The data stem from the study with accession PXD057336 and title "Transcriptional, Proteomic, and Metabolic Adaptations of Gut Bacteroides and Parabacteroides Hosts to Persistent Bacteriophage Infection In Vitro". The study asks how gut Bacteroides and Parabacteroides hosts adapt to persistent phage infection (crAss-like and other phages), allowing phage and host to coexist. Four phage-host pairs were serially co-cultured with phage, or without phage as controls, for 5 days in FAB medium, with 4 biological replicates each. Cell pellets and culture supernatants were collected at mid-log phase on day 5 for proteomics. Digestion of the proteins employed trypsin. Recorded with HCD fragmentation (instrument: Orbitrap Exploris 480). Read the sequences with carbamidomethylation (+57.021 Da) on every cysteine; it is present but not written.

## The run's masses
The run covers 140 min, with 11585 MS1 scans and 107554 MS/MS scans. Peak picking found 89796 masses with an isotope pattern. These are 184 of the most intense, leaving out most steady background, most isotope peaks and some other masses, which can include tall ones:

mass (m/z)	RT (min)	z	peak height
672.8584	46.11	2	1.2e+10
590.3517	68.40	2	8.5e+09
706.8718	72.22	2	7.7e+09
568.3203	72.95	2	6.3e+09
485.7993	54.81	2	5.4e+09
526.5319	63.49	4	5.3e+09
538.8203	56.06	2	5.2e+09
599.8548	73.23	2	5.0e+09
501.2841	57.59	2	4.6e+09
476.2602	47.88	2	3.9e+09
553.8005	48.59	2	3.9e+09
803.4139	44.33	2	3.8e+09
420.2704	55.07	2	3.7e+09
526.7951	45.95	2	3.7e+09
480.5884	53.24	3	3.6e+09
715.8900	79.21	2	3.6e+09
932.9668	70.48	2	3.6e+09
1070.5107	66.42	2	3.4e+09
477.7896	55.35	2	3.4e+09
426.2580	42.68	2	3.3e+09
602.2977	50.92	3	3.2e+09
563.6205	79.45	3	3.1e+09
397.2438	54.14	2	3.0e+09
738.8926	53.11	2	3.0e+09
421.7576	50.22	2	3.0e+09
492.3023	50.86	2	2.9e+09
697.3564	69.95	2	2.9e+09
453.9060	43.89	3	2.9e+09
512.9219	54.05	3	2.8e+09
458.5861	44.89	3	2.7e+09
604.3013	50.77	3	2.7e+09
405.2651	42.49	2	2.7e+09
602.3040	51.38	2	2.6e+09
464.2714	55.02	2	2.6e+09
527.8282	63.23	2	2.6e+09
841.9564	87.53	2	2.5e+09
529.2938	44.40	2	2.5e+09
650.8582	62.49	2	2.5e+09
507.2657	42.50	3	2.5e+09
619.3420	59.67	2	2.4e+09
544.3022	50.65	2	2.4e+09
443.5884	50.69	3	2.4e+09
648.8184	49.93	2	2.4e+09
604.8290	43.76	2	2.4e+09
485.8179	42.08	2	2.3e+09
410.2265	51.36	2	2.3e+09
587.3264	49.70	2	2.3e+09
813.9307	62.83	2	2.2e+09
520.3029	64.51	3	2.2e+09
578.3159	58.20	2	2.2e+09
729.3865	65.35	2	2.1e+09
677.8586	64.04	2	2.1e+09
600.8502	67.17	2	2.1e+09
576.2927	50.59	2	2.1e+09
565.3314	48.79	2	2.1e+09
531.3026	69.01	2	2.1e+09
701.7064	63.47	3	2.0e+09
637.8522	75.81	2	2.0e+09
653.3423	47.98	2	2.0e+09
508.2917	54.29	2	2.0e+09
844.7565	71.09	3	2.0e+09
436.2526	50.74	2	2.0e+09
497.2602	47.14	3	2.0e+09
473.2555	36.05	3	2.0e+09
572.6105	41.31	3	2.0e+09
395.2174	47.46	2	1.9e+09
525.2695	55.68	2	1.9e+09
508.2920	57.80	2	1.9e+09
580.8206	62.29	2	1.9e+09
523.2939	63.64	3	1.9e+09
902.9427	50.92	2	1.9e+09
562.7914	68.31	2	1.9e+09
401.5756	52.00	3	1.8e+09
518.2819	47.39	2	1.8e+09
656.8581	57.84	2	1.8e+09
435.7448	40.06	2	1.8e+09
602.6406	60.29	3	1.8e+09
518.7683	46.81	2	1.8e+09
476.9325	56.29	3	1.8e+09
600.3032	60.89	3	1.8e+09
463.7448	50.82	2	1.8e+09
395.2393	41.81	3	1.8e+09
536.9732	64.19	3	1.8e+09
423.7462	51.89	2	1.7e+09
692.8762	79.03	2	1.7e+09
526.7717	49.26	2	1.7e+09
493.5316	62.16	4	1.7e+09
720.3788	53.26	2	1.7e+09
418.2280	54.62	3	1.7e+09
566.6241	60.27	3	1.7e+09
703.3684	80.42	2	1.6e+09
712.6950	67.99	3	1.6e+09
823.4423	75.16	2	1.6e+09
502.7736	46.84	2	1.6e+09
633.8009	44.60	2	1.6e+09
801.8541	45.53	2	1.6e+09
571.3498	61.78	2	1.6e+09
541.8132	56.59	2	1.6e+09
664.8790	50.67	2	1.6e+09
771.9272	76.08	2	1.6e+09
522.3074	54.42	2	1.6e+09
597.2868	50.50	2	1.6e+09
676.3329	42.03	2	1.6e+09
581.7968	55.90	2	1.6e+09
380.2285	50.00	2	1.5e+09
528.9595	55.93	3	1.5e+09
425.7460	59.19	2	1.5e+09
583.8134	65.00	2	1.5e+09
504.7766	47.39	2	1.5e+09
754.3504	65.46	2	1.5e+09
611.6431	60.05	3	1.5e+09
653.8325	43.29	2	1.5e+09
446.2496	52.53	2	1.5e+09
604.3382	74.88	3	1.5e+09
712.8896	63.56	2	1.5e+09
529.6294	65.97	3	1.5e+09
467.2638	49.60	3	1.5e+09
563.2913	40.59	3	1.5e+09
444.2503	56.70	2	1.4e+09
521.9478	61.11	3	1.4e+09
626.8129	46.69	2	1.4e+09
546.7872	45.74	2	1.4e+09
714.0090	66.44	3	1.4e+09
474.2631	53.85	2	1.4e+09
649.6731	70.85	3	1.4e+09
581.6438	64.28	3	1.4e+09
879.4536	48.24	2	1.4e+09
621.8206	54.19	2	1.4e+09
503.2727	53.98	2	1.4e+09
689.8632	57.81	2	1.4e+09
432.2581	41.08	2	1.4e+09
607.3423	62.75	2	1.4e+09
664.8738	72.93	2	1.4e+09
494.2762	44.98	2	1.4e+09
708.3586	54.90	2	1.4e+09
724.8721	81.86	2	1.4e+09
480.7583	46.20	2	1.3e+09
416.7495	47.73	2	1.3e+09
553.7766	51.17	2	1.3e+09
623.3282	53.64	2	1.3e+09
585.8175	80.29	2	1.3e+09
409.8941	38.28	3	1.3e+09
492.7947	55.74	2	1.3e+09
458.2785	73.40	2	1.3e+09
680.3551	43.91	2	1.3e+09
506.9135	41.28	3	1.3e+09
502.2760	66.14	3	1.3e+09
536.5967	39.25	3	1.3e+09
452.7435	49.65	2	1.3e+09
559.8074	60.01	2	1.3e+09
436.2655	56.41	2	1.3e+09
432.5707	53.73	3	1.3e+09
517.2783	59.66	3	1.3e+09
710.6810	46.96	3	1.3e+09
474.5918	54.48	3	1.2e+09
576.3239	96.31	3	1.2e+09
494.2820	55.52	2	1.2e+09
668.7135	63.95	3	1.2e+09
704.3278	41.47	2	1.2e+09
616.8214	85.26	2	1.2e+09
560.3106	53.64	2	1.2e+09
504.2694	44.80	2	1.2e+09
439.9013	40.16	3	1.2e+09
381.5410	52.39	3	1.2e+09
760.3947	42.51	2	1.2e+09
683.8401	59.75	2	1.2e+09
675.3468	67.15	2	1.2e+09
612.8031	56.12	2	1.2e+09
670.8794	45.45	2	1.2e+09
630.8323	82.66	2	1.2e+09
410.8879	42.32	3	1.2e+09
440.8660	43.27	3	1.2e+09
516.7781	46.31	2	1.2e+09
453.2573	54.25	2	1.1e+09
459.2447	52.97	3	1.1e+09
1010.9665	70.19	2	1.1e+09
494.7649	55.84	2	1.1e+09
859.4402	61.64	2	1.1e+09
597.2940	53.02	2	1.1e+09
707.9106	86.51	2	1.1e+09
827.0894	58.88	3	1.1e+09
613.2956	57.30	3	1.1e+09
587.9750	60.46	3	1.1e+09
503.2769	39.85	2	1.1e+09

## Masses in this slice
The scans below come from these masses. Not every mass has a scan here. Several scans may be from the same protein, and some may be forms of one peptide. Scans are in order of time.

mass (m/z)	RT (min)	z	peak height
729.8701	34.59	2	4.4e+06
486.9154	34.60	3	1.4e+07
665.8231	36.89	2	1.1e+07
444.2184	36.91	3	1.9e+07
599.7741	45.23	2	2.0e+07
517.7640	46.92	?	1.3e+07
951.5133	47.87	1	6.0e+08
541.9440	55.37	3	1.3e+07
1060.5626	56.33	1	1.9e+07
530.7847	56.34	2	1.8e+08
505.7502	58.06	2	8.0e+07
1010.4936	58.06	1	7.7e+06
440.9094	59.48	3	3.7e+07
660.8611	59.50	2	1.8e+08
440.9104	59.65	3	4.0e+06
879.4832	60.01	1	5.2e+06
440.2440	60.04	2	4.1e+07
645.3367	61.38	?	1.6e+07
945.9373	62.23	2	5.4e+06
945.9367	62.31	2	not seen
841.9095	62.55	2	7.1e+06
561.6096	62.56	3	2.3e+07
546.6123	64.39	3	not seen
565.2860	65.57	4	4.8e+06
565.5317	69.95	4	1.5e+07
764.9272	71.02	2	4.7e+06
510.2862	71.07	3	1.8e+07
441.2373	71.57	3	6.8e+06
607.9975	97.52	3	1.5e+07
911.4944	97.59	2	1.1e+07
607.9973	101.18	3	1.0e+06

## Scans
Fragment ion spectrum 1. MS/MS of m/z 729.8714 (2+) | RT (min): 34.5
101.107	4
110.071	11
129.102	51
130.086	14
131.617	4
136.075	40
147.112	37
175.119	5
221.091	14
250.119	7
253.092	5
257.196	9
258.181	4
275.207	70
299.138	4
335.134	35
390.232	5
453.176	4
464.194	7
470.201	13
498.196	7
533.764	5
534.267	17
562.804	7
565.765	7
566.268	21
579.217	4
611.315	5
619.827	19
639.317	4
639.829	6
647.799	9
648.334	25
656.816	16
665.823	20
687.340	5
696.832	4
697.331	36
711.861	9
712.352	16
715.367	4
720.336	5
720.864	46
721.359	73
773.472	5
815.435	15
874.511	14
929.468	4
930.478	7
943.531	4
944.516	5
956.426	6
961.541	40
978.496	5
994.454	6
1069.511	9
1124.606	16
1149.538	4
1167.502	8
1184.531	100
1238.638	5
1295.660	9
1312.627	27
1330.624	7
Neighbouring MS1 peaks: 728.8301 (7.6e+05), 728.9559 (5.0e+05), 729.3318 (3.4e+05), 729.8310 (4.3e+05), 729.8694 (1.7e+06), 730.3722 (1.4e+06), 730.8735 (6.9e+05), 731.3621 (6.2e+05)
Possible identities:
  YGNYSTNRLDKK [99%]
Annotation: 147.112 is y1 +K; 275.207 is y2 +K; 390.232 is y3 +D; 773.472 is y6 +NRL; 874.511 is y7 +T; 961.541 is y8 +S; 1124.606 is y9 +Y; 562.804 is y9²⁺; 1238.638 is y10 +N; 619.827 is y10²⁺; 1295.660 is y11 +G; 648.334 is y11²⁺; 221.091 is b2 +YG; 335.134 is b3 +N; 498.196 is b4 +Y; 956.426 is b8; 1069.511 is b9 +L; 1184.531 is b10 +D; 1312.627 is b11 +K; 656.816 is b11²⁺; 129.102 is y1-H2O; 130.086 is y1-NH3; 257.196 is y2-H2O; 258.181 is y2-NH3; 943.531 is y8-H2O; 944.516 is y8-NH3; 611.315 is y10-NH3²⁺; 639.829 is y11-NH3²⁺; 470.201 is b8-NH3²⁺; 1167.502 is b10-NH3; 720.864 is prec-H2O²⁺; 721.359 is prec-NH3²⁺; 101.107 is imm K; 136.075 is imm Y

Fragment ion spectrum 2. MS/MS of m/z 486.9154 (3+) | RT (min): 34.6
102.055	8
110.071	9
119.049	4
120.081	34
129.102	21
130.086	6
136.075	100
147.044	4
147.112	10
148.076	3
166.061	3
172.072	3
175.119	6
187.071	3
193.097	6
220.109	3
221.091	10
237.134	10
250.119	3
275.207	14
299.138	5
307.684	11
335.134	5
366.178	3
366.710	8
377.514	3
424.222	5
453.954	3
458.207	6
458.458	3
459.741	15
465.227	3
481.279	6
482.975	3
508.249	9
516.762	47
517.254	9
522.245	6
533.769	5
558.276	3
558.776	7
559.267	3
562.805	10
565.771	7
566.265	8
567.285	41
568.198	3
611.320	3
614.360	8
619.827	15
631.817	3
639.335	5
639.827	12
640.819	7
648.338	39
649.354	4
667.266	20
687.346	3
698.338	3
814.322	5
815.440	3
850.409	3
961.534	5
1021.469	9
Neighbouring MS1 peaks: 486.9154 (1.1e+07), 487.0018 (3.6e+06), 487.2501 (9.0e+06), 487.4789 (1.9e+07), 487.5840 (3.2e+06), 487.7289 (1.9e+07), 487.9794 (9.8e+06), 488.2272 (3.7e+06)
Same neutral mass as scan 1, at another charge and at about the same time. Shared peaks include scan 1's b2, b3, y1, y2, y8, y9²⁺, y10²⁺ and y11²⁺.
Possible identities:
  YGNYSTNRLDKK [99%]
Annotation: 147.112 is y1 +K; 275.207 is y2 +K; 961.534 is y8; 481.279 is y8²⁺; 562.805 is y9²⁺ +Y; 619.827 is y10²⁺ +N; 648.338 is y11²⁺ +G; 221.091 is b2 +YG; 335.134 is b3 +N; 129.102 is y1-H2O; 130.086 is y1-NH3; 639.335 is y11-H2O²⁺; 639.827 is y11-NH3²⁺; 568.198 is b5-NH3; 193.097 is a2; 136.075 is imm Y

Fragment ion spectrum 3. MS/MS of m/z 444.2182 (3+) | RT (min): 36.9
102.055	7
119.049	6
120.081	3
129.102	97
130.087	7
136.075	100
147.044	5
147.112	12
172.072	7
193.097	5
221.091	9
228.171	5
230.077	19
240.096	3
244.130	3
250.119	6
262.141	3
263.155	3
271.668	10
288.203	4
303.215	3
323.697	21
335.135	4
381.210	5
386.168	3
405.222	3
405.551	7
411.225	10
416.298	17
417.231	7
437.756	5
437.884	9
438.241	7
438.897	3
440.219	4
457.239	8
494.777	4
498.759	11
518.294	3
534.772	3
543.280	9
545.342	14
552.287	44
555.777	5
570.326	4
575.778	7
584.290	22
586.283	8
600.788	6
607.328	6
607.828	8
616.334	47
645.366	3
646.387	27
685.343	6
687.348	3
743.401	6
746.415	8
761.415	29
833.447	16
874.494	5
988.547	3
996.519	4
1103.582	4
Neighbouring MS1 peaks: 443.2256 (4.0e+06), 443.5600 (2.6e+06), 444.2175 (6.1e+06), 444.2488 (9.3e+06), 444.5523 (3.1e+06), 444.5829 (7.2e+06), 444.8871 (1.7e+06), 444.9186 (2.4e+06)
Against scan 2, the neutral mass is about 128.09 Da lighter. Shared peaks include that scan's b2, b3 and y1. Shifted by that mass, divided by the ion's charge: that scan's y8 to 833.447 (y7 here), y8²⁺ to 417.231 (y7²⁺ here), y9²⁺ to 498.759 (y8²⁺ here), y10²⁺ to 555.777 (y9²⁺ here), y11²⁺ to 584.290 (y10²⁺ here).
Possible identities:
  YGNYSTNRLDK [99%]
Annotation: 147.112 is y1 +K; 262.141 is y2 +D; 645.366 is y5 +NRL; 746.415 is y6 +T; 833.447 is y7 +S; 417.231 is y7²⁺; 996.519 is y8 +Y; 498.759 is y8²⁺; 555.777 is y9²⁺ +N; 584.290 is y10²⁺ +G; 221.091 is b2 +YG; 335.135 is b3 +N; 129.102 is y1-H2O; 130.087 is y1-NH3; 244.130 is y2-H2O; 575.778 is y10-NH3²⁺; 193.097 is a2; 136.075 is imm Y
Apparently also in the isolation window: VKDNIDTELRK, 3+, precursor 444.24. Ions: 228.171 is b2; 303.215 is y2; 416.298 is y3; 457.239 is b4; 545.342 is y4; 570.326 is b5; 646.387 is y5; 761.415 is y6; 874.494 is y7; 988.547 is y8

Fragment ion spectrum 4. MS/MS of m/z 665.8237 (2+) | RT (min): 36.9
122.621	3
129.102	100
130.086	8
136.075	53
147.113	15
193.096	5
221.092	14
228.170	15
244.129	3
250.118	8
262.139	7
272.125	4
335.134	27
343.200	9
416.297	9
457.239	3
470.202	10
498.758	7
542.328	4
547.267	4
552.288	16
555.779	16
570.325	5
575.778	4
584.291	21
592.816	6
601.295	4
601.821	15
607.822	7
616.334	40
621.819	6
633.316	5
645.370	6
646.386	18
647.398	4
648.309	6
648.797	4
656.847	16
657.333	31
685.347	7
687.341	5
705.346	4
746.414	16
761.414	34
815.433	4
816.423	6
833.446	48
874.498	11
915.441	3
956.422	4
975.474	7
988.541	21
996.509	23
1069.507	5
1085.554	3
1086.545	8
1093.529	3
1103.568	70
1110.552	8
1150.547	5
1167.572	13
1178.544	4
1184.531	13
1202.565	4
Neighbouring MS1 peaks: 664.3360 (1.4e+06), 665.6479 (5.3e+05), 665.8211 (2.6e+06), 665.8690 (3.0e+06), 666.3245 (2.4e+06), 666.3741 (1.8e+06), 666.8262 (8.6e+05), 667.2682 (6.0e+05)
Same neutral mass as scan 3, in a different charge state and at about the same time. Recurring here: that scan's y2, y5, y6, y7, y8, y8²⁺, y9²⁺ and y10²⁺.
Possible identities:
  YGNYSTNRLDK [99%]
Annotation: 147.113 is y1 +K; 262.139 is y2 +D; 645.370 is y5 +NRL; 746.414 is y6 +T; 833.446 is y7 +S; 996.509 is y8 +Y; 498.758 is y8²⁺; 1110.552 is y9 +N; 555.779 is y9²⁺; 1167.572 is y10 +G; 584.291 is y10²⁺; 221.092 is b2 +YG; 335.134 is b3 +N; 956.422 is b8; 1069.507 is b9 +L; 1184.531 is b10 +D; 129.102 is y1-H2O; 130.086 is y1-NH3; 244.129 is y2-H2O; 815.433 is y7-H2O; 816.423 is y7-NH3; 1093.529 is y9-NH3; 547.267 is y9-NH3²⁺; 1150.547 is y10-NH3; 575.778 is y10-NH3²⁺; 470.202 is b8-NH3²⁺; 193.096 is a2; 136.075 is imm Y
Apparently also in the isolation window: VKDNIDTELRK, 2+, precursor 665.87. Ions: 228.170 is b2; 343.200 is b3; 416.297 is y3; 457.239 is b4; 570.325 is b5; 646.386 is y5; 685.347 is b6; 761.414 is y6; 874.498 is y7; 915.441 is b8; 988.541 is y8; 1103.568 is y9

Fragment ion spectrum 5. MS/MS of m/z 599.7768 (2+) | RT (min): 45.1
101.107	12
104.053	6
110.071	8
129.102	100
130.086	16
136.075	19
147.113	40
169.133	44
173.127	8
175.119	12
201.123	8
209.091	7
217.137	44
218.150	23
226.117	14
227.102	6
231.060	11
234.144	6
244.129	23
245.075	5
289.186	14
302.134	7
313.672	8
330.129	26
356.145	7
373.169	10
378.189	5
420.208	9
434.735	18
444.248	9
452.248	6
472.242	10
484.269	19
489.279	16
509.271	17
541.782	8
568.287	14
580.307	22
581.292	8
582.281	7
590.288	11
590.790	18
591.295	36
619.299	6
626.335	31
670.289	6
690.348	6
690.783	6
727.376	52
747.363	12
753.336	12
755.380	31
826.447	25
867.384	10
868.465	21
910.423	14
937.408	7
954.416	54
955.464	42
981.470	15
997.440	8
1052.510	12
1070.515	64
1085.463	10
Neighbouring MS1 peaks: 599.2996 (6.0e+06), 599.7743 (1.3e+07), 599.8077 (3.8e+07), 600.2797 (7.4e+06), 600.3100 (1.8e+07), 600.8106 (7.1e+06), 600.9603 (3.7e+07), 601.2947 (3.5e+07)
Possible identities:
  LMSNGFEGESK [99%]
Annotation: 147.113 is y1 +K; 234.144 is y2 +S; 420.208 is y4 +GE; 753.336 is y7 +GFE; 867.384 is y8 +N; 954.416 is y9 +S; 1085.463 is y10 +M; 129.102 is y1-H2O; 130.086 is y1-NH3; 217.137 is a2; 101.107 is imm K; 104.053 is imm M
Apparently also in the isolation window: KDEVFAGYAAK, 2+, precursor 599.81. Ions: 218.150 is y2; 244.129 is b2; 289.186 is y3; 373.169 is b3; 452.248 is y4; 472.242 is b4; 509.271 is y5; 580.307 is y6; 690.348 is b6; 727.376 is y7; 747.363 is b7; 826.447 is y8; 910.423 is b8; 981.470 is b9; 1052.510 is b10; 1070.515 is y10

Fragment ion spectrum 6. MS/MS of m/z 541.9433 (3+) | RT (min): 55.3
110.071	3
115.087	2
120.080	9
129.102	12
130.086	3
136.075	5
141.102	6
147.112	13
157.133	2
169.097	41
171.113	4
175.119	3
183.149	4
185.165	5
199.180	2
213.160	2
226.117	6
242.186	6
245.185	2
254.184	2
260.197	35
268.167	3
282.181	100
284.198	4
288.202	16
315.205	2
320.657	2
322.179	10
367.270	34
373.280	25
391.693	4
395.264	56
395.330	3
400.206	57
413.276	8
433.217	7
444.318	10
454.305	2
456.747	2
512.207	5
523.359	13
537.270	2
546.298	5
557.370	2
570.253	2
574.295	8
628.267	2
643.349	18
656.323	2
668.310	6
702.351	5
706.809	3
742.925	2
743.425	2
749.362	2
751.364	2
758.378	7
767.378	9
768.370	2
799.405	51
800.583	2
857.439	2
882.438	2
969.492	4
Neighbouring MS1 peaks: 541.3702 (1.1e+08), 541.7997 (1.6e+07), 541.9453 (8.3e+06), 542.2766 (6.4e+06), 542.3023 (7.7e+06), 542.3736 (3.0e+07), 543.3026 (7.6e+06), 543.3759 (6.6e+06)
Possible identities:
  SGKYTMVVDPINSGR [90%]
Annotation: 175.119 is y1 +R; 433.217 is y4 +NSG; 546.298 is y5 +I; 643.349 is y6 +P; 322.179 is y6²⁺; 758.378 is y7 +D; 857.439 is y8 +V; 537.270 is b5; 668.310 is b6 +M; 767.378 is b7 +V; 749.362 is b7-H2O; 136.075 is imm Y

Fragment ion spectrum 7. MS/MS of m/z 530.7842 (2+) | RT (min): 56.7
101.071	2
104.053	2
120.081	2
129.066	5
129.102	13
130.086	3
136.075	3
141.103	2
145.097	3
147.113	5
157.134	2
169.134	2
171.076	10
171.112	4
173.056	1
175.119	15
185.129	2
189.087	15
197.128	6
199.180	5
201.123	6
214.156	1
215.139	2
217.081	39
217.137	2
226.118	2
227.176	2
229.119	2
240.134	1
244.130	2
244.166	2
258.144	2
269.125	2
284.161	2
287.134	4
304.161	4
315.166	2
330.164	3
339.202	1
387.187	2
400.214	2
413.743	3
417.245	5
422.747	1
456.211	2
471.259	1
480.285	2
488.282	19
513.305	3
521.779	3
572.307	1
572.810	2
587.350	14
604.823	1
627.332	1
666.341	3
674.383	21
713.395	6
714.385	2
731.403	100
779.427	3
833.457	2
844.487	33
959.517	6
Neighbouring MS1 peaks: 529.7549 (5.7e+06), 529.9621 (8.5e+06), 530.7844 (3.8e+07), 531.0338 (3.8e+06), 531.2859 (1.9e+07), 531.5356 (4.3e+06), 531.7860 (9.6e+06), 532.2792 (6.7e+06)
Possible identities:
  TDIGSVALER [99%]
Annotation: 175.119 is y1 +R; 304.161 is y2 +E; 417.245 is y3 +L; 488.282 is y4 +A; 587.350 is y5 +V; 674.383 is y6 +S; 731.403 is y7 +G; 844.487 is y8 +I; 422.747 is y8²⁺; 959.517 is y9 +D; 217.081 is b2 +TD; 330.164 is b3 +I; 387.187 is b4 +G; 287.134 is y2-NH3; 400.214 is y3-NH3; 471.259 is y4-NH3; 713.395 is y7-H2O; 413.743 is y8-H2O²⁺; 456.211 is b5-H2O; 189.087 is a2; 521.779 is prec-H2O²⁺; 157.134 is AL-CO internal; 171.112 is IG internal; 185.129 is AL internal; 201.123 is DI-CO internal; 226.118 is GSV-H2O internal; 229.119 is DI internal; 240.134 is IGS-H2O internal; 244.130 is GSV internal; 258.144 is IGS internal; 315.166 is GSVA internal

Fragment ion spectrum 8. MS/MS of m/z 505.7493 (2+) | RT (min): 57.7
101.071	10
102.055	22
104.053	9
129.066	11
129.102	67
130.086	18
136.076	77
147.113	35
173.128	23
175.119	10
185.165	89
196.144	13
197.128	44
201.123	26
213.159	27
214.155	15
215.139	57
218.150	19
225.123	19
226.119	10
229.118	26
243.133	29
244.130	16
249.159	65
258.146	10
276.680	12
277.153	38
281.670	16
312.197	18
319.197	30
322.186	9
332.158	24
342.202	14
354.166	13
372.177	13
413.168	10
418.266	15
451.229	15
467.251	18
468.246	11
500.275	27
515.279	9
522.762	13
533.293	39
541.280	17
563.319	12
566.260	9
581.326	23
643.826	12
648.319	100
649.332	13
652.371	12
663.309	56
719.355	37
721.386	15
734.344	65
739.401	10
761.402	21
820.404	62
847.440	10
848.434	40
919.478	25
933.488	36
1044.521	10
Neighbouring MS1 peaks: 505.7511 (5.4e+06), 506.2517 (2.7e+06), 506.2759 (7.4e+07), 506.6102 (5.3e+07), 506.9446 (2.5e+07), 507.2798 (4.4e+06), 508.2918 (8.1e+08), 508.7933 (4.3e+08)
Possible identities:
  YLAPDEFR [99%]
Annotation: 175.119 is y1 +R; 322.186 is y2 +F; 451.229 is y3 +E; 566.260 is y4 +D; 663.309 is y5 +P; 332.158 is y5²⁺; 734.344 is y6 +A; 277.153 is b2 +YL; 249.159 is a2; 413.168 is APDE internal; 102.055 is imm E; 136.076 is imm Y
Apparently also in the isolation window: IVELELTADEKEK, 3+, precursor 506.27. Ions: 147.113 is y1; 213.159 is b2; 342.202 is b3; 533.293 is y4; 648.319 is y5; 719.355 is y6; 820.404 is y7; 933.488 is y8

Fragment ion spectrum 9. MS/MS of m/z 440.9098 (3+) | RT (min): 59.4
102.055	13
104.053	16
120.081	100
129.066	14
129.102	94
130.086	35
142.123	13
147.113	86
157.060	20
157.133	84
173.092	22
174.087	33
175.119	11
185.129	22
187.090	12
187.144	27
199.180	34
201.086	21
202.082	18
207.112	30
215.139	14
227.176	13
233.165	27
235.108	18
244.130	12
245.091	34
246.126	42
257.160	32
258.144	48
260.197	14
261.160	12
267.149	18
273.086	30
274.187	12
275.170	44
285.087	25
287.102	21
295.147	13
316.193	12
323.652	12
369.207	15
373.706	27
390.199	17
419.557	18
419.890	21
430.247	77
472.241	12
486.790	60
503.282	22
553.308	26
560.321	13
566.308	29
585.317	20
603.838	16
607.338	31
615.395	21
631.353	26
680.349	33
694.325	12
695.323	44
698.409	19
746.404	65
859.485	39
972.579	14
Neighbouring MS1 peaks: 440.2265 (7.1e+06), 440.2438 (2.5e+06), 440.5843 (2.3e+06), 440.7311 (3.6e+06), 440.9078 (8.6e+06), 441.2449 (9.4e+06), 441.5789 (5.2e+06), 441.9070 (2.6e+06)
Possible identities:
  NSFLIDKLDQK [99%]
Annotation: 147.113 is y1 +K; 275.170 is y2 +Q; 390.199 is y3 +D; 503.282 is y4 +L; 316.193 is y5²⁺ +K; 746.404 is y6 +D; 373.706 is y6²⁺; 859.485 is y7 +I; 430.247 is y7²⁺; 972.579 is y8 +L; 486.790 is y8²⁺; 560.321 is y9²⁺ +F; 603.838 is y10²⁺ +S; 202.082 is b2 +NS; 129.102 is y1-H2O; 130.086 is y1-NH3; 257.160 is y2-H2O; 258.144 is y2-NH3; 187.090 is y3-NH3²⁺; 174.087 is a2; 199.180 is LI-CO internal; 207.112 is SF-CO internal; 227.176 is LI internal; 233.165 is FL-CO internal; 235.108 is SF internal; 244.130 is DK internal; 261.160 is FL internal; 472.241 is DKLD internal; 120.081 is imm F

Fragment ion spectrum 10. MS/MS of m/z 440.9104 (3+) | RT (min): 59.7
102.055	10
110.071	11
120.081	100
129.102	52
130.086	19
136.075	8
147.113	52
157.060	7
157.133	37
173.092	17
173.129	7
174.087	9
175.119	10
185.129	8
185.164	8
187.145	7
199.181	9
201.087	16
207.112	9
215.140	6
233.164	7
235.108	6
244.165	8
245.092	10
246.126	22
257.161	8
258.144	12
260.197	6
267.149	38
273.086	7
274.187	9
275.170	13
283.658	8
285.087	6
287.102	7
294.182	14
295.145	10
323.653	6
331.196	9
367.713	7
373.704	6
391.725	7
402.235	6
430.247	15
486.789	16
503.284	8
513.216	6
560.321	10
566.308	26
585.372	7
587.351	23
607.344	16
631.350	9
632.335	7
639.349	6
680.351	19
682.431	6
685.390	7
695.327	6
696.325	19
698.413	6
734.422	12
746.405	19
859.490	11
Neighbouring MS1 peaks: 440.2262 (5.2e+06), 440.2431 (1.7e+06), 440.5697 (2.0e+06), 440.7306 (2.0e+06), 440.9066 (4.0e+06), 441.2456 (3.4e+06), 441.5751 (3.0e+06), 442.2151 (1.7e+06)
Same precursor as scan 9 and at about the same time. Shared peaks include scan 9's y2, y4, y6, y6²⁺, y7, y7²⁺, y8²⁺ and y9²⁺.
Possible identities:
  NSFLIDKLDQK [99%]
Annotation: 147.113 is y1 +K; 275.170 is y2 +Q; 503.284 is y4 +LD; 746.405 is y6 +DK; 373.704 is y6²⁺; 859.490 is y7 +I; 430.247 is y7²⁺; 486.789 is y8²⁺ +L; 560.321 is y9²⁺ +F; 129.102 is y1-H2O; 130.086 is y1-NH3; 257.161 is y2-H2O; 258.144 is y2-NH3; 174.087 is a2; 120.081 is imm F

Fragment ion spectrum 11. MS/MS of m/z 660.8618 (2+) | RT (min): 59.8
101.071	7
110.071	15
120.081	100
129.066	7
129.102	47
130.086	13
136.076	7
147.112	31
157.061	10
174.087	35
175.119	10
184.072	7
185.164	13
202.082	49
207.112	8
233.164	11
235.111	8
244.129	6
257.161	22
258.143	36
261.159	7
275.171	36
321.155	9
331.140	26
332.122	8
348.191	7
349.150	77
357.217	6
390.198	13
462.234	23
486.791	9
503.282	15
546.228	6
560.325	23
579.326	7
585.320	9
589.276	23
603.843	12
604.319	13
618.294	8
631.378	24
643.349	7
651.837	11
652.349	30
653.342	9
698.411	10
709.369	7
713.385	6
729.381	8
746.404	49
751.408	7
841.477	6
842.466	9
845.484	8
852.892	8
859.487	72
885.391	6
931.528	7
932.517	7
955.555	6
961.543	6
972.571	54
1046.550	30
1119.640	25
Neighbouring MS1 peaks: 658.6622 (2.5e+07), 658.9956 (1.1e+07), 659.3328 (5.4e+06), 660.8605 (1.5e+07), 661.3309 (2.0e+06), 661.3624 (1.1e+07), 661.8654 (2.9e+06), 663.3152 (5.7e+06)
The same neutral mass as scan 10, at another charge and at about the same time. The peaks in common include scan 10's y1, y2, y4, y6, y7, y8²⁺ and y9²⁺.
Possible identities:
  NSFLIDKLDQK [99%]
Annotation: 147.112 is y1 +K; 275.171 is y2 +Q; 390.198 is y3 +D; 503.282 is y4 +L; 631.378 is y5 +K; 746.404 is y6 +D; 859.487 is y7 +I; 972.571 is y8 +L; 486.791 is y8²⁺; 1119.640 is y9 +F; 560.325 is y9²⁺; 603.843 is y10²⁺ +S; 202.082 is b2 +NS; 349.150 is b3 +F; 462.234 is b4 +L; 931.528 is b8; 1046.550 is b9 +D; 129.102 is y1-H2O; 130.086 is y1-NH3; 257.161 is y2-H2O; 258.143 is y2-NH3; 729.381 is y6-NH3; 841.477 is y7-H2O; 842.466 is y7-NH3; 184.072 is b2-H2O; 331.140 is b3-H2O; 332.122 is b3-NH3; 174.087 is a2; 321.155 is a3; 652.349 is prec-NH3²⁺; 233.164 is FL-CO internal; 244.129 is DK internal; 261.159 is FL internal; 348.191 is SFL internal; 101.071 is imm Q; 120.081 is imm F

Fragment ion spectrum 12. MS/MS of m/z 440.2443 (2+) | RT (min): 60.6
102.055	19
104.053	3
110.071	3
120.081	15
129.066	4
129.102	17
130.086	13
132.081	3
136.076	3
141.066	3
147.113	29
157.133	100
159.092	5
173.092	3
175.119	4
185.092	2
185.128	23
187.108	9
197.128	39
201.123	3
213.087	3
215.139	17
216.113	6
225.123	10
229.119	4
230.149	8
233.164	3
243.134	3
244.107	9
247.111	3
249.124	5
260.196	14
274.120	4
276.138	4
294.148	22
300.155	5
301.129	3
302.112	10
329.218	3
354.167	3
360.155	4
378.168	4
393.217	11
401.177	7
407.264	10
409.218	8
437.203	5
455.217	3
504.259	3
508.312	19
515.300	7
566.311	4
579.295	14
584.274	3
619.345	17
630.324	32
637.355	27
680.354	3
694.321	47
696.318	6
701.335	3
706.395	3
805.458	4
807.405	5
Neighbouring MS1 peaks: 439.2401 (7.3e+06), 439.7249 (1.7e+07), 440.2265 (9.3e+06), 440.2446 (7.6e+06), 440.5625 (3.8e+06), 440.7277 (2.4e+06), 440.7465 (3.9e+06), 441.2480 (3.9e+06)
Possible identities:
  ELETFIK [98%]
Annotation: 147.113 is y1 +K; 260.196 is y2 +I; 407.264 is y3 +F; 508.312 is y4 +T; 637.355 is y5 +E; 243.134 is b2 +EL; 129.102 is y1-H2O; 130.086 is y1-NH3; 619.345 is y5-H2O; 225.123 is b2-H2O; 354.167 is b3-H2O; 455.217 is b4-H2O; 102.055 is a1; 215.139 is a2; 360.155 is ETF-H2O internal; 378.168 is ETF internal; 120.081 is imm F
Apparently also in the isolation window: ALDWVM(+15.99)K, 2+, precursor 439.72. Ions: 185.128 is b2; 294.148 is y2; 300.155 is b3; 393.217 is y3; 579.295 is y4; 694.321 is y5; 807.405 is y6

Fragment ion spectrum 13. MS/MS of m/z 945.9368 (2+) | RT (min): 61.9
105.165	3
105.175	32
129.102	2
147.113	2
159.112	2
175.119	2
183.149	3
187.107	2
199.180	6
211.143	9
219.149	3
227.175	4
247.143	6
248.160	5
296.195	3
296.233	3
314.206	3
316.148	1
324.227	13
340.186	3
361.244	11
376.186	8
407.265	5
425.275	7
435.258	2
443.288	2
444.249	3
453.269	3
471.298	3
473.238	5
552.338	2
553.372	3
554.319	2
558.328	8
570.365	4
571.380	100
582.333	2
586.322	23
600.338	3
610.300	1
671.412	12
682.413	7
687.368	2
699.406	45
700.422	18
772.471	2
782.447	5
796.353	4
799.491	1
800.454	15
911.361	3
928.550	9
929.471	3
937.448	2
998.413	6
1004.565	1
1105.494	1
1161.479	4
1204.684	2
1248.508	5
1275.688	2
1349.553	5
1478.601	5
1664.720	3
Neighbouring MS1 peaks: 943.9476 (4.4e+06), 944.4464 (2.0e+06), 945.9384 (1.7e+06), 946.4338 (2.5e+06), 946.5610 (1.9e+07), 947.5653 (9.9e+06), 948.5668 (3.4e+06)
Possible identities:
  IISVETSYSDGENASYR [90%]
Annotation: 175.119 is y1 +R; 610.300 is y5; 796.353 is y7 +GE; 998.413 is y9 +SD; 1161.479 is y10 +Y; 1248.508 is y11 +S; 1349.553 is y12 +T; 1478.601 is y13 +E; 227.175 is b2 +II; 314.206 is b3 +S; 296.195 is b3-H2O; 199.180 is a2

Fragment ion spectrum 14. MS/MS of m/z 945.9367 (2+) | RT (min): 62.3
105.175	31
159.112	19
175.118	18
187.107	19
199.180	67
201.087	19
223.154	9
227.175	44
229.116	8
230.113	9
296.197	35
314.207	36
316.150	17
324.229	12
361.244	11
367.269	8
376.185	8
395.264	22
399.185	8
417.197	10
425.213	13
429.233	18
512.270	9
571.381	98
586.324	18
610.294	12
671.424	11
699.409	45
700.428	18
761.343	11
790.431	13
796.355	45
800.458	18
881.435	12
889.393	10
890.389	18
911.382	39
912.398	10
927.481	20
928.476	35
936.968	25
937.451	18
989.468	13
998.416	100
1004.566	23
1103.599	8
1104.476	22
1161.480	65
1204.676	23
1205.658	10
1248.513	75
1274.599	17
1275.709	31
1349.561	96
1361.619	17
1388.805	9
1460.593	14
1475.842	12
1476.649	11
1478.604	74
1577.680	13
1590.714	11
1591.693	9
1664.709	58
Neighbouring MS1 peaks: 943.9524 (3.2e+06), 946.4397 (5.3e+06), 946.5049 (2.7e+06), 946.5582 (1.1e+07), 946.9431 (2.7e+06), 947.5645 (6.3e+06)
Same precursor as scan 13 and at about the same time. The peaks in common include scan 13's y1, y5, y7, y9, y10, y11, y12 and y13.
Possible identities:
  IISVETSYSDGENASYR [99%]
Annotation: 175.118 is y1 +R; 425.213 is y3 +SY; 610.294 is y5 +NA; 796.355 is y7 +GE; 911.382 is y8 +D; 998.416 is y9 +S; 1161.480 is y10 +Y; 1248.513 is y11 +S; 1349.561 is y12 +T; 1478.604 is y13 +E; 1577.680 is y14 +V; 1664.709 is y15 +S; 889.393 is y16²⁺ +I; 227.175 is b2 +II; 314.207 is b3 +S; 1460.593 is y13-H2O; 296.197 is b3-H2O; 395.264 is b4-H2O; 199.180 is a2; 159.112 is SV-CO internal; 187.107 is SV internal; 229.116 is VE internal; 316.150 is SVE internal; 417.197 is SVET internal; 429.233 is ISVE internal

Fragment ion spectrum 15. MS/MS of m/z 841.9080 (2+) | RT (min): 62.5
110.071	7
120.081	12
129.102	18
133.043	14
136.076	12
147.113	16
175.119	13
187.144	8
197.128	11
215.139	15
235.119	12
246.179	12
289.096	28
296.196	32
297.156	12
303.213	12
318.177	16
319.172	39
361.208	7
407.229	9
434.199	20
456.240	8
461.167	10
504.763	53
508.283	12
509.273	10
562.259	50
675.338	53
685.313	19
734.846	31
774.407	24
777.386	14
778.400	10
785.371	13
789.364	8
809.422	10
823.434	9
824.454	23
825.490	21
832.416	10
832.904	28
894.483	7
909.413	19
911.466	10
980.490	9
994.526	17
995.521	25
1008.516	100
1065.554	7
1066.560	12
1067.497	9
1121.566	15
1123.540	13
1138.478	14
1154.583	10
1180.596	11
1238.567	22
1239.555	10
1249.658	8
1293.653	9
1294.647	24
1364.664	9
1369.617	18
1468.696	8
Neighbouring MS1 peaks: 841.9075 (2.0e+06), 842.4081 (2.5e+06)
Possible identities:
  LTVMDDPHVIGAN(+0.98)GSR [99%]
Annotation: 175.119 is y1 +R; 319.172 is y3 +GS; 434.199 is y4 +N(+0.98); 562.259 is y6 +GA; 675.338 is y7 +I; 774.407 is y8 +V; 911.466 is y9 +H; 456.240 is y9²⁺; 1008.516 is y10 +P; 504.763 is y10²⁺; 1123.540 is y11 +D; 1238.567 is y12 +D; 1369.617 is y13 +M; 685.313 is y13²⁺; 1468.696 is y14 +V; 734.846 is y14²⁺; 785.371 is y15²⁺ +T; 215.139 is b2 +LT; 909.413 is b8; 1121.566 is b10 +VI; 1364.664 is b13 +GAN(+0.98); 197.128 is b2-H2O; 296.196 is b3-H2O; 187.144 is a2; 832.904 is prec-H2O²⁺; 235.119 is PH internal; 461.167 is VMDD internal; 110.071 is imm H

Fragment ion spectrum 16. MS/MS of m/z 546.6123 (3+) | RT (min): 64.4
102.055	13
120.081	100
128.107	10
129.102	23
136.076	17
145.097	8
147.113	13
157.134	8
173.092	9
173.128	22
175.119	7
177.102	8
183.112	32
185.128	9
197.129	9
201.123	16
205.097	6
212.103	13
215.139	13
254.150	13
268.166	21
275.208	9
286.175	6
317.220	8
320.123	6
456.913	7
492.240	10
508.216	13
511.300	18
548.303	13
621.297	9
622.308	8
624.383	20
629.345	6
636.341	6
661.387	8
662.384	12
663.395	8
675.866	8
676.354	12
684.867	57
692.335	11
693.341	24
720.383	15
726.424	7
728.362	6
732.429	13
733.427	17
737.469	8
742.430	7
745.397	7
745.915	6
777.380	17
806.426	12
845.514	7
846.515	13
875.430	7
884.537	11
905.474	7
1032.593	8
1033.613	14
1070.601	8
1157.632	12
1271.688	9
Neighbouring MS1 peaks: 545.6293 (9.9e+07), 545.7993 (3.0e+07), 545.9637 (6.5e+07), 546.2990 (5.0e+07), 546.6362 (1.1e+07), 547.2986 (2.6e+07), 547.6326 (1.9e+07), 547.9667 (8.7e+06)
Possible identities:
  ELETFIKN(+0.98)GIESTR [40%]
  TGEENYVLDLQTKK [30%]
Another sequence also explains some of the peaks.
Annotation, assuming the first: 175.119 is y1 +R; 492.240 is y4 +EST; 777.380 is y7 +N(+0.98)GI; 905.474 is y8 +K; 102.055 is a1; 215.139 is a2; 120.081 is imm F

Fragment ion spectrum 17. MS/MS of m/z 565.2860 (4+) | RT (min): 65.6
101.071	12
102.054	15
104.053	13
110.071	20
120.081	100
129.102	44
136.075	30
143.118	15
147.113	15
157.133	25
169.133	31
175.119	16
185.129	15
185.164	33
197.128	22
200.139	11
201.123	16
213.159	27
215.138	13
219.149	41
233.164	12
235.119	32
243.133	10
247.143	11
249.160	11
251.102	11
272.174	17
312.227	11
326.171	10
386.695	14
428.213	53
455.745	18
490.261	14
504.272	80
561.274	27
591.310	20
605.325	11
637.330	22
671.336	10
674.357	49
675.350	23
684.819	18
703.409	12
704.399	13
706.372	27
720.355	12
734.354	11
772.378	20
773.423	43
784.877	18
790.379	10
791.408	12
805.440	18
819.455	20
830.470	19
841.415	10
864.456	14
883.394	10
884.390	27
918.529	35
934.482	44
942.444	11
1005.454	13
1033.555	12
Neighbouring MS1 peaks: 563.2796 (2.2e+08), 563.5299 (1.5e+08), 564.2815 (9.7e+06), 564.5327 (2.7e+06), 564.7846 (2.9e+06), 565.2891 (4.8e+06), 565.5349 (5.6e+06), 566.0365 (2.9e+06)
Possible identities:
  VFSDKLTVMDDPHVIGANGSR [99%]
Annotation: 175.119 is y1 +R; 561.274 is y6; 674.357 is y7 +I; 773.423 is y8 +V; 455.745 is y9²⁺ +H; 504.272 is y10²⁺ +P; 684.819 is y13²⁺ +MDD; 734.354 is y14²⁺ +V; 784.877 is y15²⁺ +T; 841.415 is y16²⁺ +L; 671.336 is y19³⁺ +SDK; 720.355 is y20³⁺ +F; 247.143 is b2 +VF; 219.149 is a2; 104.053 is imm M; 110.071 is imm H; 120.081 is imm F
Apparently also in the isolation window: LVVITGLSGSGK, 2+, precursor 565.84. Ions: 147.113 is y1; 213.159 is b2; 312.227 is b3; 605.325 is y7; 706.372 is y8; 819.455 is y9; 918.529 is y10

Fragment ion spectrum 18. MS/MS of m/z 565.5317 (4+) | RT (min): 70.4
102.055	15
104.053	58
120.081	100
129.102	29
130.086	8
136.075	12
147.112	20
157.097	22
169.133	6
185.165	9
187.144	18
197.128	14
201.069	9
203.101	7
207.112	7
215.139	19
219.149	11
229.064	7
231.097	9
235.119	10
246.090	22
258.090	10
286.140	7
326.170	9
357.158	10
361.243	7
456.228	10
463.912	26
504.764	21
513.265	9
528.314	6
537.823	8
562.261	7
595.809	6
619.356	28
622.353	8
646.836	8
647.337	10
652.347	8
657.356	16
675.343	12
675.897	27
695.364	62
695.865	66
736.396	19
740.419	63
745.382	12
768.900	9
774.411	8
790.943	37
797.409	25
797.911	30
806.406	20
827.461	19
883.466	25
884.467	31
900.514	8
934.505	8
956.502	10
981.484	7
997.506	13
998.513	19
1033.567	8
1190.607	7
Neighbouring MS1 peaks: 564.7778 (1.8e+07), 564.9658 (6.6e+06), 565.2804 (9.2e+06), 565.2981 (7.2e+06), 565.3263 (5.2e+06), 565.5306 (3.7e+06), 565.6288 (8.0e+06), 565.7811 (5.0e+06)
Possible identities:
  VFSDKLTVMDDPHVIGAN(+0.98)GSR [50%]
Annotation: 562.261 is y6; 675.343 is y7 +I; 774.411 is y8 +V; 504.764 is y10²⁺ +PH; 219.149 is a2; 104.053 is imm M; 120.081 is imm F

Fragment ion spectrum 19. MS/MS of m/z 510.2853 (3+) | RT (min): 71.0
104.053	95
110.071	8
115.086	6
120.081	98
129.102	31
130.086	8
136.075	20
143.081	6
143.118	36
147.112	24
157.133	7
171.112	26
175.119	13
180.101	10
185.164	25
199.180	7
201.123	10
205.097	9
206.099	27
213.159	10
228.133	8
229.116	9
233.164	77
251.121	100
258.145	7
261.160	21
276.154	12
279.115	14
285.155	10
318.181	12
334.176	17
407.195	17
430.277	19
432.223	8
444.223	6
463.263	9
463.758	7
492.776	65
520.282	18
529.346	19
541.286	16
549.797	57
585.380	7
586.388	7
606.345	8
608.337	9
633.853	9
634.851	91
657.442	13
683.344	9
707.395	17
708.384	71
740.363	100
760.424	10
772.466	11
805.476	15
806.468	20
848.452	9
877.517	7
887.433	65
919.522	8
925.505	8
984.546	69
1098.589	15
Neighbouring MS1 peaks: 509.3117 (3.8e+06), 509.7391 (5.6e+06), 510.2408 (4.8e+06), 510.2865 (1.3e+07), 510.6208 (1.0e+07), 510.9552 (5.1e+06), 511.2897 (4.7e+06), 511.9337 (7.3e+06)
Possible identities:
  IFGINPDDKVALAR [99%]
Annotation: 175.119 is y1 +R; 430.277 is y4 +ALA; 529.346 is y5 +V; 657.442 is y6 +K; 772.466 is y7 +D; 984.546 is y9 +PD; 492.776 is y9²⁺; 1098.589 is y10 +N; 549.797 is y10²⁺; 606.345 is y11²⁺ +I; 634.851 is y12²⁺ +G; 708.384 is y13²⁺ +F; 261.160 is b2 +IF; 318.181 is b3 +G; 740.363 is b7-NH3; 541.286 is b10-H2O²⁺; 233.164 is a2; 143.118 is GI-CO internal; 171.112 is GI internal; 205.097 is FG internal; 228.133 is IN internal; 285.155 is GIN internal; 432.223 is FGIN internal; 120.081 is imm F
Apparently also in the isolation window: MFGYLMEK, 2+, precursor 509.74. Ions: 147.112 is y1; 276.154 is y2; 279.115 is b2; 407.195 is y3; 520.282 is y4; 683.344 is y5; 887.433 is y7

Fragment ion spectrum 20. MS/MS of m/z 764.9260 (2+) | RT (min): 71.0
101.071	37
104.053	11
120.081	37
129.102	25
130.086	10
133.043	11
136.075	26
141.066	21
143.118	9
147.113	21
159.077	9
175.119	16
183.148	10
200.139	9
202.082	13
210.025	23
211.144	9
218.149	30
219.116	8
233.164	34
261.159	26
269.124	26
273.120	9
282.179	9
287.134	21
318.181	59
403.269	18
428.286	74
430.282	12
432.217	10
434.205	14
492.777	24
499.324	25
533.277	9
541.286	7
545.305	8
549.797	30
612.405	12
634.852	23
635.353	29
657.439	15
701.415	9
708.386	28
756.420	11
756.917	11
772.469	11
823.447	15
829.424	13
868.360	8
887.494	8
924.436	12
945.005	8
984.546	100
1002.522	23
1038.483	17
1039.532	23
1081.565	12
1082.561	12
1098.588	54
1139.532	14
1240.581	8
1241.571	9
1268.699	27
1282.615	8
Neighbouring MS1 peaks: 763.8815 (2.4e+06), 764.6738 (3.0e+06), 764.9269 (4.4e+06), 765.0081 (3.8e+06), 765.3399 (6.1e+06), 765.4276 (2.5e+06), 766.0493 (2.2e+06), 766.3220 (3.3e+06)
Same neutral mass as scan 19, in a different charge state and at about the same time. Recurring here: that scan's y6, y7, y9, y9²⁺, y10, y10²⁺, y12²⁺ and y13²⁺.
Possible identities:
  IFGINPDDKVALAR [99%]
Annotation: 175.119 is y1 +R; 430.282 is y4 +ALA; 657.439 is y6 +KV; 772.469 is y7 +D; 887.494 is y8 +D; 984.546 is y9 +P; 492.777 is y9²⁺; 1098.588 is y10 +N; 549.797 is y10²⁺; 1268.699 is y12 +GI; 634.852 is y12²⁺; 708.386 is y13²⁺ +F; 261.159 is b2 +IF; 318.181 is b3 +G; 545.305 is b5 +IN; 1081.565 is b10-H2O; 1082.561 is b10-NH3; 541.286 is b10-H2O²⁺; 233.164 is a2; 756.420 is prec-NH3²⁺; 120.081 is imm F; 635.353 is y12²⁺+i; 756.917 is prec-NH3²⁺+i

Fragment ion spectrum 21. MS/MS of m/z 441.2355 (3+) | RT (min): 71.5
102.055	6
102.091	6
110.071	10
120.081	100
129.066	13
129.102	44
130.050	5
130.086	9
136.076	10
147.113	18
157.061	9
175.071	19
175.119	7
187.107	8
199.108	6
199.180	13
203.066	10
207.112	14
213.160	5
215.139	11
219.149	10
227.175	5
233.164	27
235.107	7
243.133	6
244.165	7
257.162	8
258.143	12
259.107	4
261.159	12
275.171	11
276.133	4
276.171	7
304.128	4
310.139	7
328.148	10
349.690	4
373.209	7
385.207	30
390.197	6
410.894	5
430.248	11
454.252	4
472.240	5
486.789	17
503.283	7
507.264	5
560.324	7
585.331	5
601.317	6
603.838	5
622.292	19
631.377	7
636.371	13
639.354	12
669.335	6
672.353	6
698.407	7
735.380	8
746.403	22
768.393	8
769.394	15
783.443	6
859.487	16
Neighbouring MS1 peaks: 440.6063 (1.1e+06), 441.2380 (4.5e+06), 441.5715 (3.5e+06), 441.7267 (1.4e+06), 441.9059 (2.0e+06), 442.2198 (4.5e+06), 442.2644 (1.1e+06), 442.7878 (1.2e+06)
Against scan 10, this peptide measures about 0.98 Da heavier. Shared peaks include scan 10's y1, y2, y4, y6, y7, y7²⁺, y8²⁺ and y9²⁺.
Possible identities:
  N(+0.98)SFLIDKLDQK [98%]
Annotation: 147.113 is y1 +K; 275.171 is y2 +Q; 390.197 is y3 +D; 503.283 is y4 +L; 631.377 is y5 +K; 746.403 is y6 +D; 859.487 is y7 +I; 430.248 is y7²⁺; 486.789 is y8²⁺ +L; 560.324 is y9²⁺ +F; 603.838 is y10²⁺ +S; 203.066 is b2 +N(+0.98)S; 129.102 is y1-H2O; 130.086 is y1-NH3; 257.162 is y2-H2O; 258.143 is y2-NH3; 175.071 is a2; 472.240 is DKLD internal; 120.081 is imm F

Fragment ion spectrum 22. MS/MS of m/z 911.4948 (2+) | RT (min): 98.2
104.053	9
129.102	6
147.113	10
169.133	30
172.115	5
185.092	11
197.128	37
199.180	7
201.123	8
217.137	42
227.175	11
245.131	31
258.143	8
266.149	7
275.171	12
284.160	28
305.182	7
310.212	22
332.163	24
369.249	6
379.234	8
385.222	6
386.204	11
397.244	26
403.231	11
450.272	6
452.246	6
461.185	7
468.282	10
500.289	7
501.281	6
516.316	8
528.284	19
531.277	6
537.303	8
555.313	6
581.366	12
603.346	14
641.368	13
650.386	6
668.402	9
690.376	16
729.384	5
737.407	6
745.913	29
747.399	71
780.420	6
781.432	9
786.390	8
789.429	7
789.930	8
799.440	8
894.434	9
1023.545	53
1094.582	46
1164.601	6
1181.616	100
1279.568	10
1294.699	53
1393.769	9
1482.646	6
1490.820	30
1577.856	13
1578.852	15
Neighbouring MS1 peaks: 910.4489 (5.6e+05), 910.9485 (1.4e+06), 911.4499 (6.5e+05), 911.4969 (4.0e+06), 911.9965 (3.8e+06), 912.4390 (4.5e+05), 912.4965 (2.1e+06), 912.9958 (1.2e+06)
Possible identities:
  MLSPVLSALYGSSLQQK [99%]
Annotation: 147.113 is y1 +K; 275.171 is y2 +Q; 403.231 is y3 +Q; 516.316 is y4 +L; 603.346 is y5 +S; 690.376 is y6 +S; 747.399 is y7 +G; 1023.545 is y9 +LY; 1094.582 is y10 +A; 1181.616 is y11 +S; 1294.699 is y12 +L; 1393.769 is y13 +V; 1490.820 is y14 +P; 745.913 is y14²⁺; 1577.856 is y15 +S; 789.429 is y15²⁺; 245.131 is b2 +ML; 332.163 is b3 +S; 528.284 is b5 +PV; 641.368 is b6 +L; 799.440 is b8 +SA; 129.102 is y1-H2O; 258.143 is y2-NH3; 385.222 is y3-H2O; 386.204 is y3-NH3; 729.384 is y7-H2O; 737.407 is y14-NH3²⁺; 780.420 is y15-H2O²⁺; 781.432 is b8-H2O; 217.137 is a2; 500.289 is a5; 169.133 is PV-CO internal; 185.092 is SP internal; 197.128 is PV internal; 201.123 is LS internal; 266.149 is SPV-H2O internal; 284.160 is SPV internal; 310.212 is PVL internal; 397.244 is LSPV internal; 468.282 is PVLSA internal; 581.366 is PVLSAL internal; 104.053 is imm M; 789.930 is y15²⁺+i; 1578.852 is y15+i

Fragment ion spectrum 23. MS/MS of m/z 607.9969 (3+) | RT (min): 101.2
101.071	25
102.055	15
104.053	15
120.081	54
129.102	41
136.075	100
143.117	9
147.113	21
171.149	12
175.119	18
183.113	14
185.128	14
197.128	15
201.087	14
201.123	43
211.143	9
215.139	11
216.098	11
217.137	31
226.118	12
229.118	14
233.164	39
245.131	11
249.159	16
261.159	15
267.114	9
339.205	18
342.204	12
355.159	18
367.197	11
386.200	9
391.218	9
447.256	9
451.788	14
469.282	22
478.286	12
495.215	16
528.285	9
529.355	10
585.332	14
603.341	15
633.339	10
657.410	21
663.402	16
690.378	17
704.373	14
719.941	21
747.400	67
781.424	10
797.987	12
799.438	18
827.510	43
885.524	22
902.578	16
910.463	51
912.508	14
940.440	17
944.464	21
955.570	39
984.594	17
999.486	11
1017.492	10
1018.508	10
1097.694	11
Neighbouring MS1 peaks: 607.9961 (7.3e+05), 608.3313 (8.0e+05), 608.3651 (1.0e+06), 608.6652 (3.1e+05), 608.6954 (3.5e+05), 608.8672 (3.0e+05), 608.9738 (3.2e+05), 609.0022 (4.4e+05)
Same neutral mass as scan 22, at another charge, but 3 min later. Shared peaks include scan 22's b2, b5, b8, y1, y5, y6 and y7.
Possible identities:
  MLSPVLSALYGSSLQQK [99%]
Annotation: 147.113 is y1 +K; 603.341 is y5; 690.378 is y6 +S; 747.400 is y7 +G; 910.463 is y8 +Y; 245.131 is b2 +ML; 528.285 is b5 +SPV; 799.438 is b8 +LSA; 129.102 is y1-H2O; 386.200 is y3-NH3; 585.332 is y5-H2O; 781.424 is b8-H2O; 217.137 is a2; 101.071 is imm Q; 104.053 is imm M; 136.075 is imm Y

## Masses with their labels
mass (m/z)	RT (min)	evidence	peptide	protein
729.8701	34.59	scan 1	YGNYSTNRLDKK	TldD/PmbA family protein (A0A139KUP4)
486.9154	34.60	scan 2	YGNYSTNRLDKK	TldD/PmbA family protein (A0A139KUP4)
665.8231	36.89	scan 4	YGNYSTNRLDK	TldD/PmbA family protein (A0A139KUP4)
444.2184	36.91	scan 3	YGNYSTNRLDK	TldD/PmbA family protein (A0A139KUP4)
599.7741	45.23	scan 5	LMSNGFEGESK	TldD/PmbA family protein (A0A139KUP4)
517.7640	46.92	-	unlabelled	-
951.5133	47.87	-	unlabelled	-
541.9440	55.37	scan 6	SGKYTMVVDPINSGR	TldD/PmbA family protein (A0A139KUP4)
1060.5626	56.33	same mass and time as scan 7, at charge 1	TDIGSVALER	TldD/PmbA family protein (A0A139KUP4)
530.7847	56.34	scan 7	TDIGSVALER	TldD/PmbA family protein (A0A139KUP4)
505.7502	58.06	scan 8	YLAPDEFR	TldD/PmbA family protein (A0A139KUP4)
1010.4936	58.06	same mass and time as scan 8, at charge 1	YLAPDEFR	TldD/PmbA family protein (A0A139KUP4)
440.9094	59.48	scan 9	NSFLIDKLDQK	TldD/PmbA family protein (A0A139KUP4)
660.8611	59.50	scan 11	NSFLIDKLDQK	TldD/PmbA family protein (A0A139KUP4)
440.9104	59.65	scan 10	NSFLIDKLDQK	TldD/PmbA family protein (A0A139KUP4)
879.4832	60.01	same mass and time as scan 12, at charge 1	ELETFIK	TldD/PmbA family protein (A0A139KUP4)
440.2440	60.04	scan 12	ELETFIK	TldD/PmbA family protein (A0A139KUP4)
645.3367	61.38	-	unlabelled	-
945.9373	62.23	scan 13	IISVETSYSDGENASYR	TldD/PmbA family protein (A0A139KUP4)
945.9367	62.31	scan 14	IISVETSYSDGENASYR	TldD/PmbA family protein (A0A139KUP4)
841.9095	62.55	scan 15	LTVMDDPHVIGAN(+0.98)GSR	TldD/PmbA family protein (A0A139KUP4)
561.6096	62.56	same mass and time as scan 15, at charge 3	LTVMDDPHVIGAN(+0.98)GSR	TldD/PmbA family protein (A0A139KUP4)
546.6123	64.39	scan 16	ELETFIKN(+0.98)GIESTR (only a guess)	TldD/PmbA family protein (A0A139KUP4), if the peptide is right
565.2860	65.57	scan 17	VFSDKLTVMDDPHVIGANGSR	TldD/PmbA family protein (A0A139KUP4)
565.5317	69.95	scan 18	VFSDKLTVMDDPHVIGAN(+0.98)GSR (only a guess)	TldD/PmbA family protein (A0A139KUP4), if the peptide is right
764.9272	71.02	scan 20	IFGINPDDKVALAR	TldD/PmbA family protein (A0A139KUP4)
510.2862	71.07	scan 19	IFGINPDDKVALAR	TldD/PmbA family protein (A0A139KUP4)
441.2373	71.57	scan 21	N(+0.98)SFLIDKLDQK	TldD/PmbA family protein (A0A139KUP4)
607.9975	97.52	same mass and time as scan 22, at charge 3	MLSPVLSALYGSSLQQK	TldD/PmbA family protein (A0A139KUP4)
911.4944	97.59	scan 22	MLSPVLSALYGSSLQQK	TldD/PmbA family protein (A0A139KUP4)
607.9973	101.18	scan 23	MLSPVLSALYGSSLQQK	TldD/PmbA family protein (A0A139KUP4)

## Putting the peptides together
- Scans 1, 2, 3, 4, 5, 6, 7, 8, 9, 10, 11, 12, 13, 14, 15, 17, 19, 20, 21, 22 and 23: 13 peptides of TldD/PmbA family protein (DWX27_19765, A0A139KUP4, Bacteroides intestinalis). These scans cover residues 65-83, 91-98, 121-134, 147-174, 211-220 and 232-295 of its 439 residues. Scans 16 and 18 may belong here too.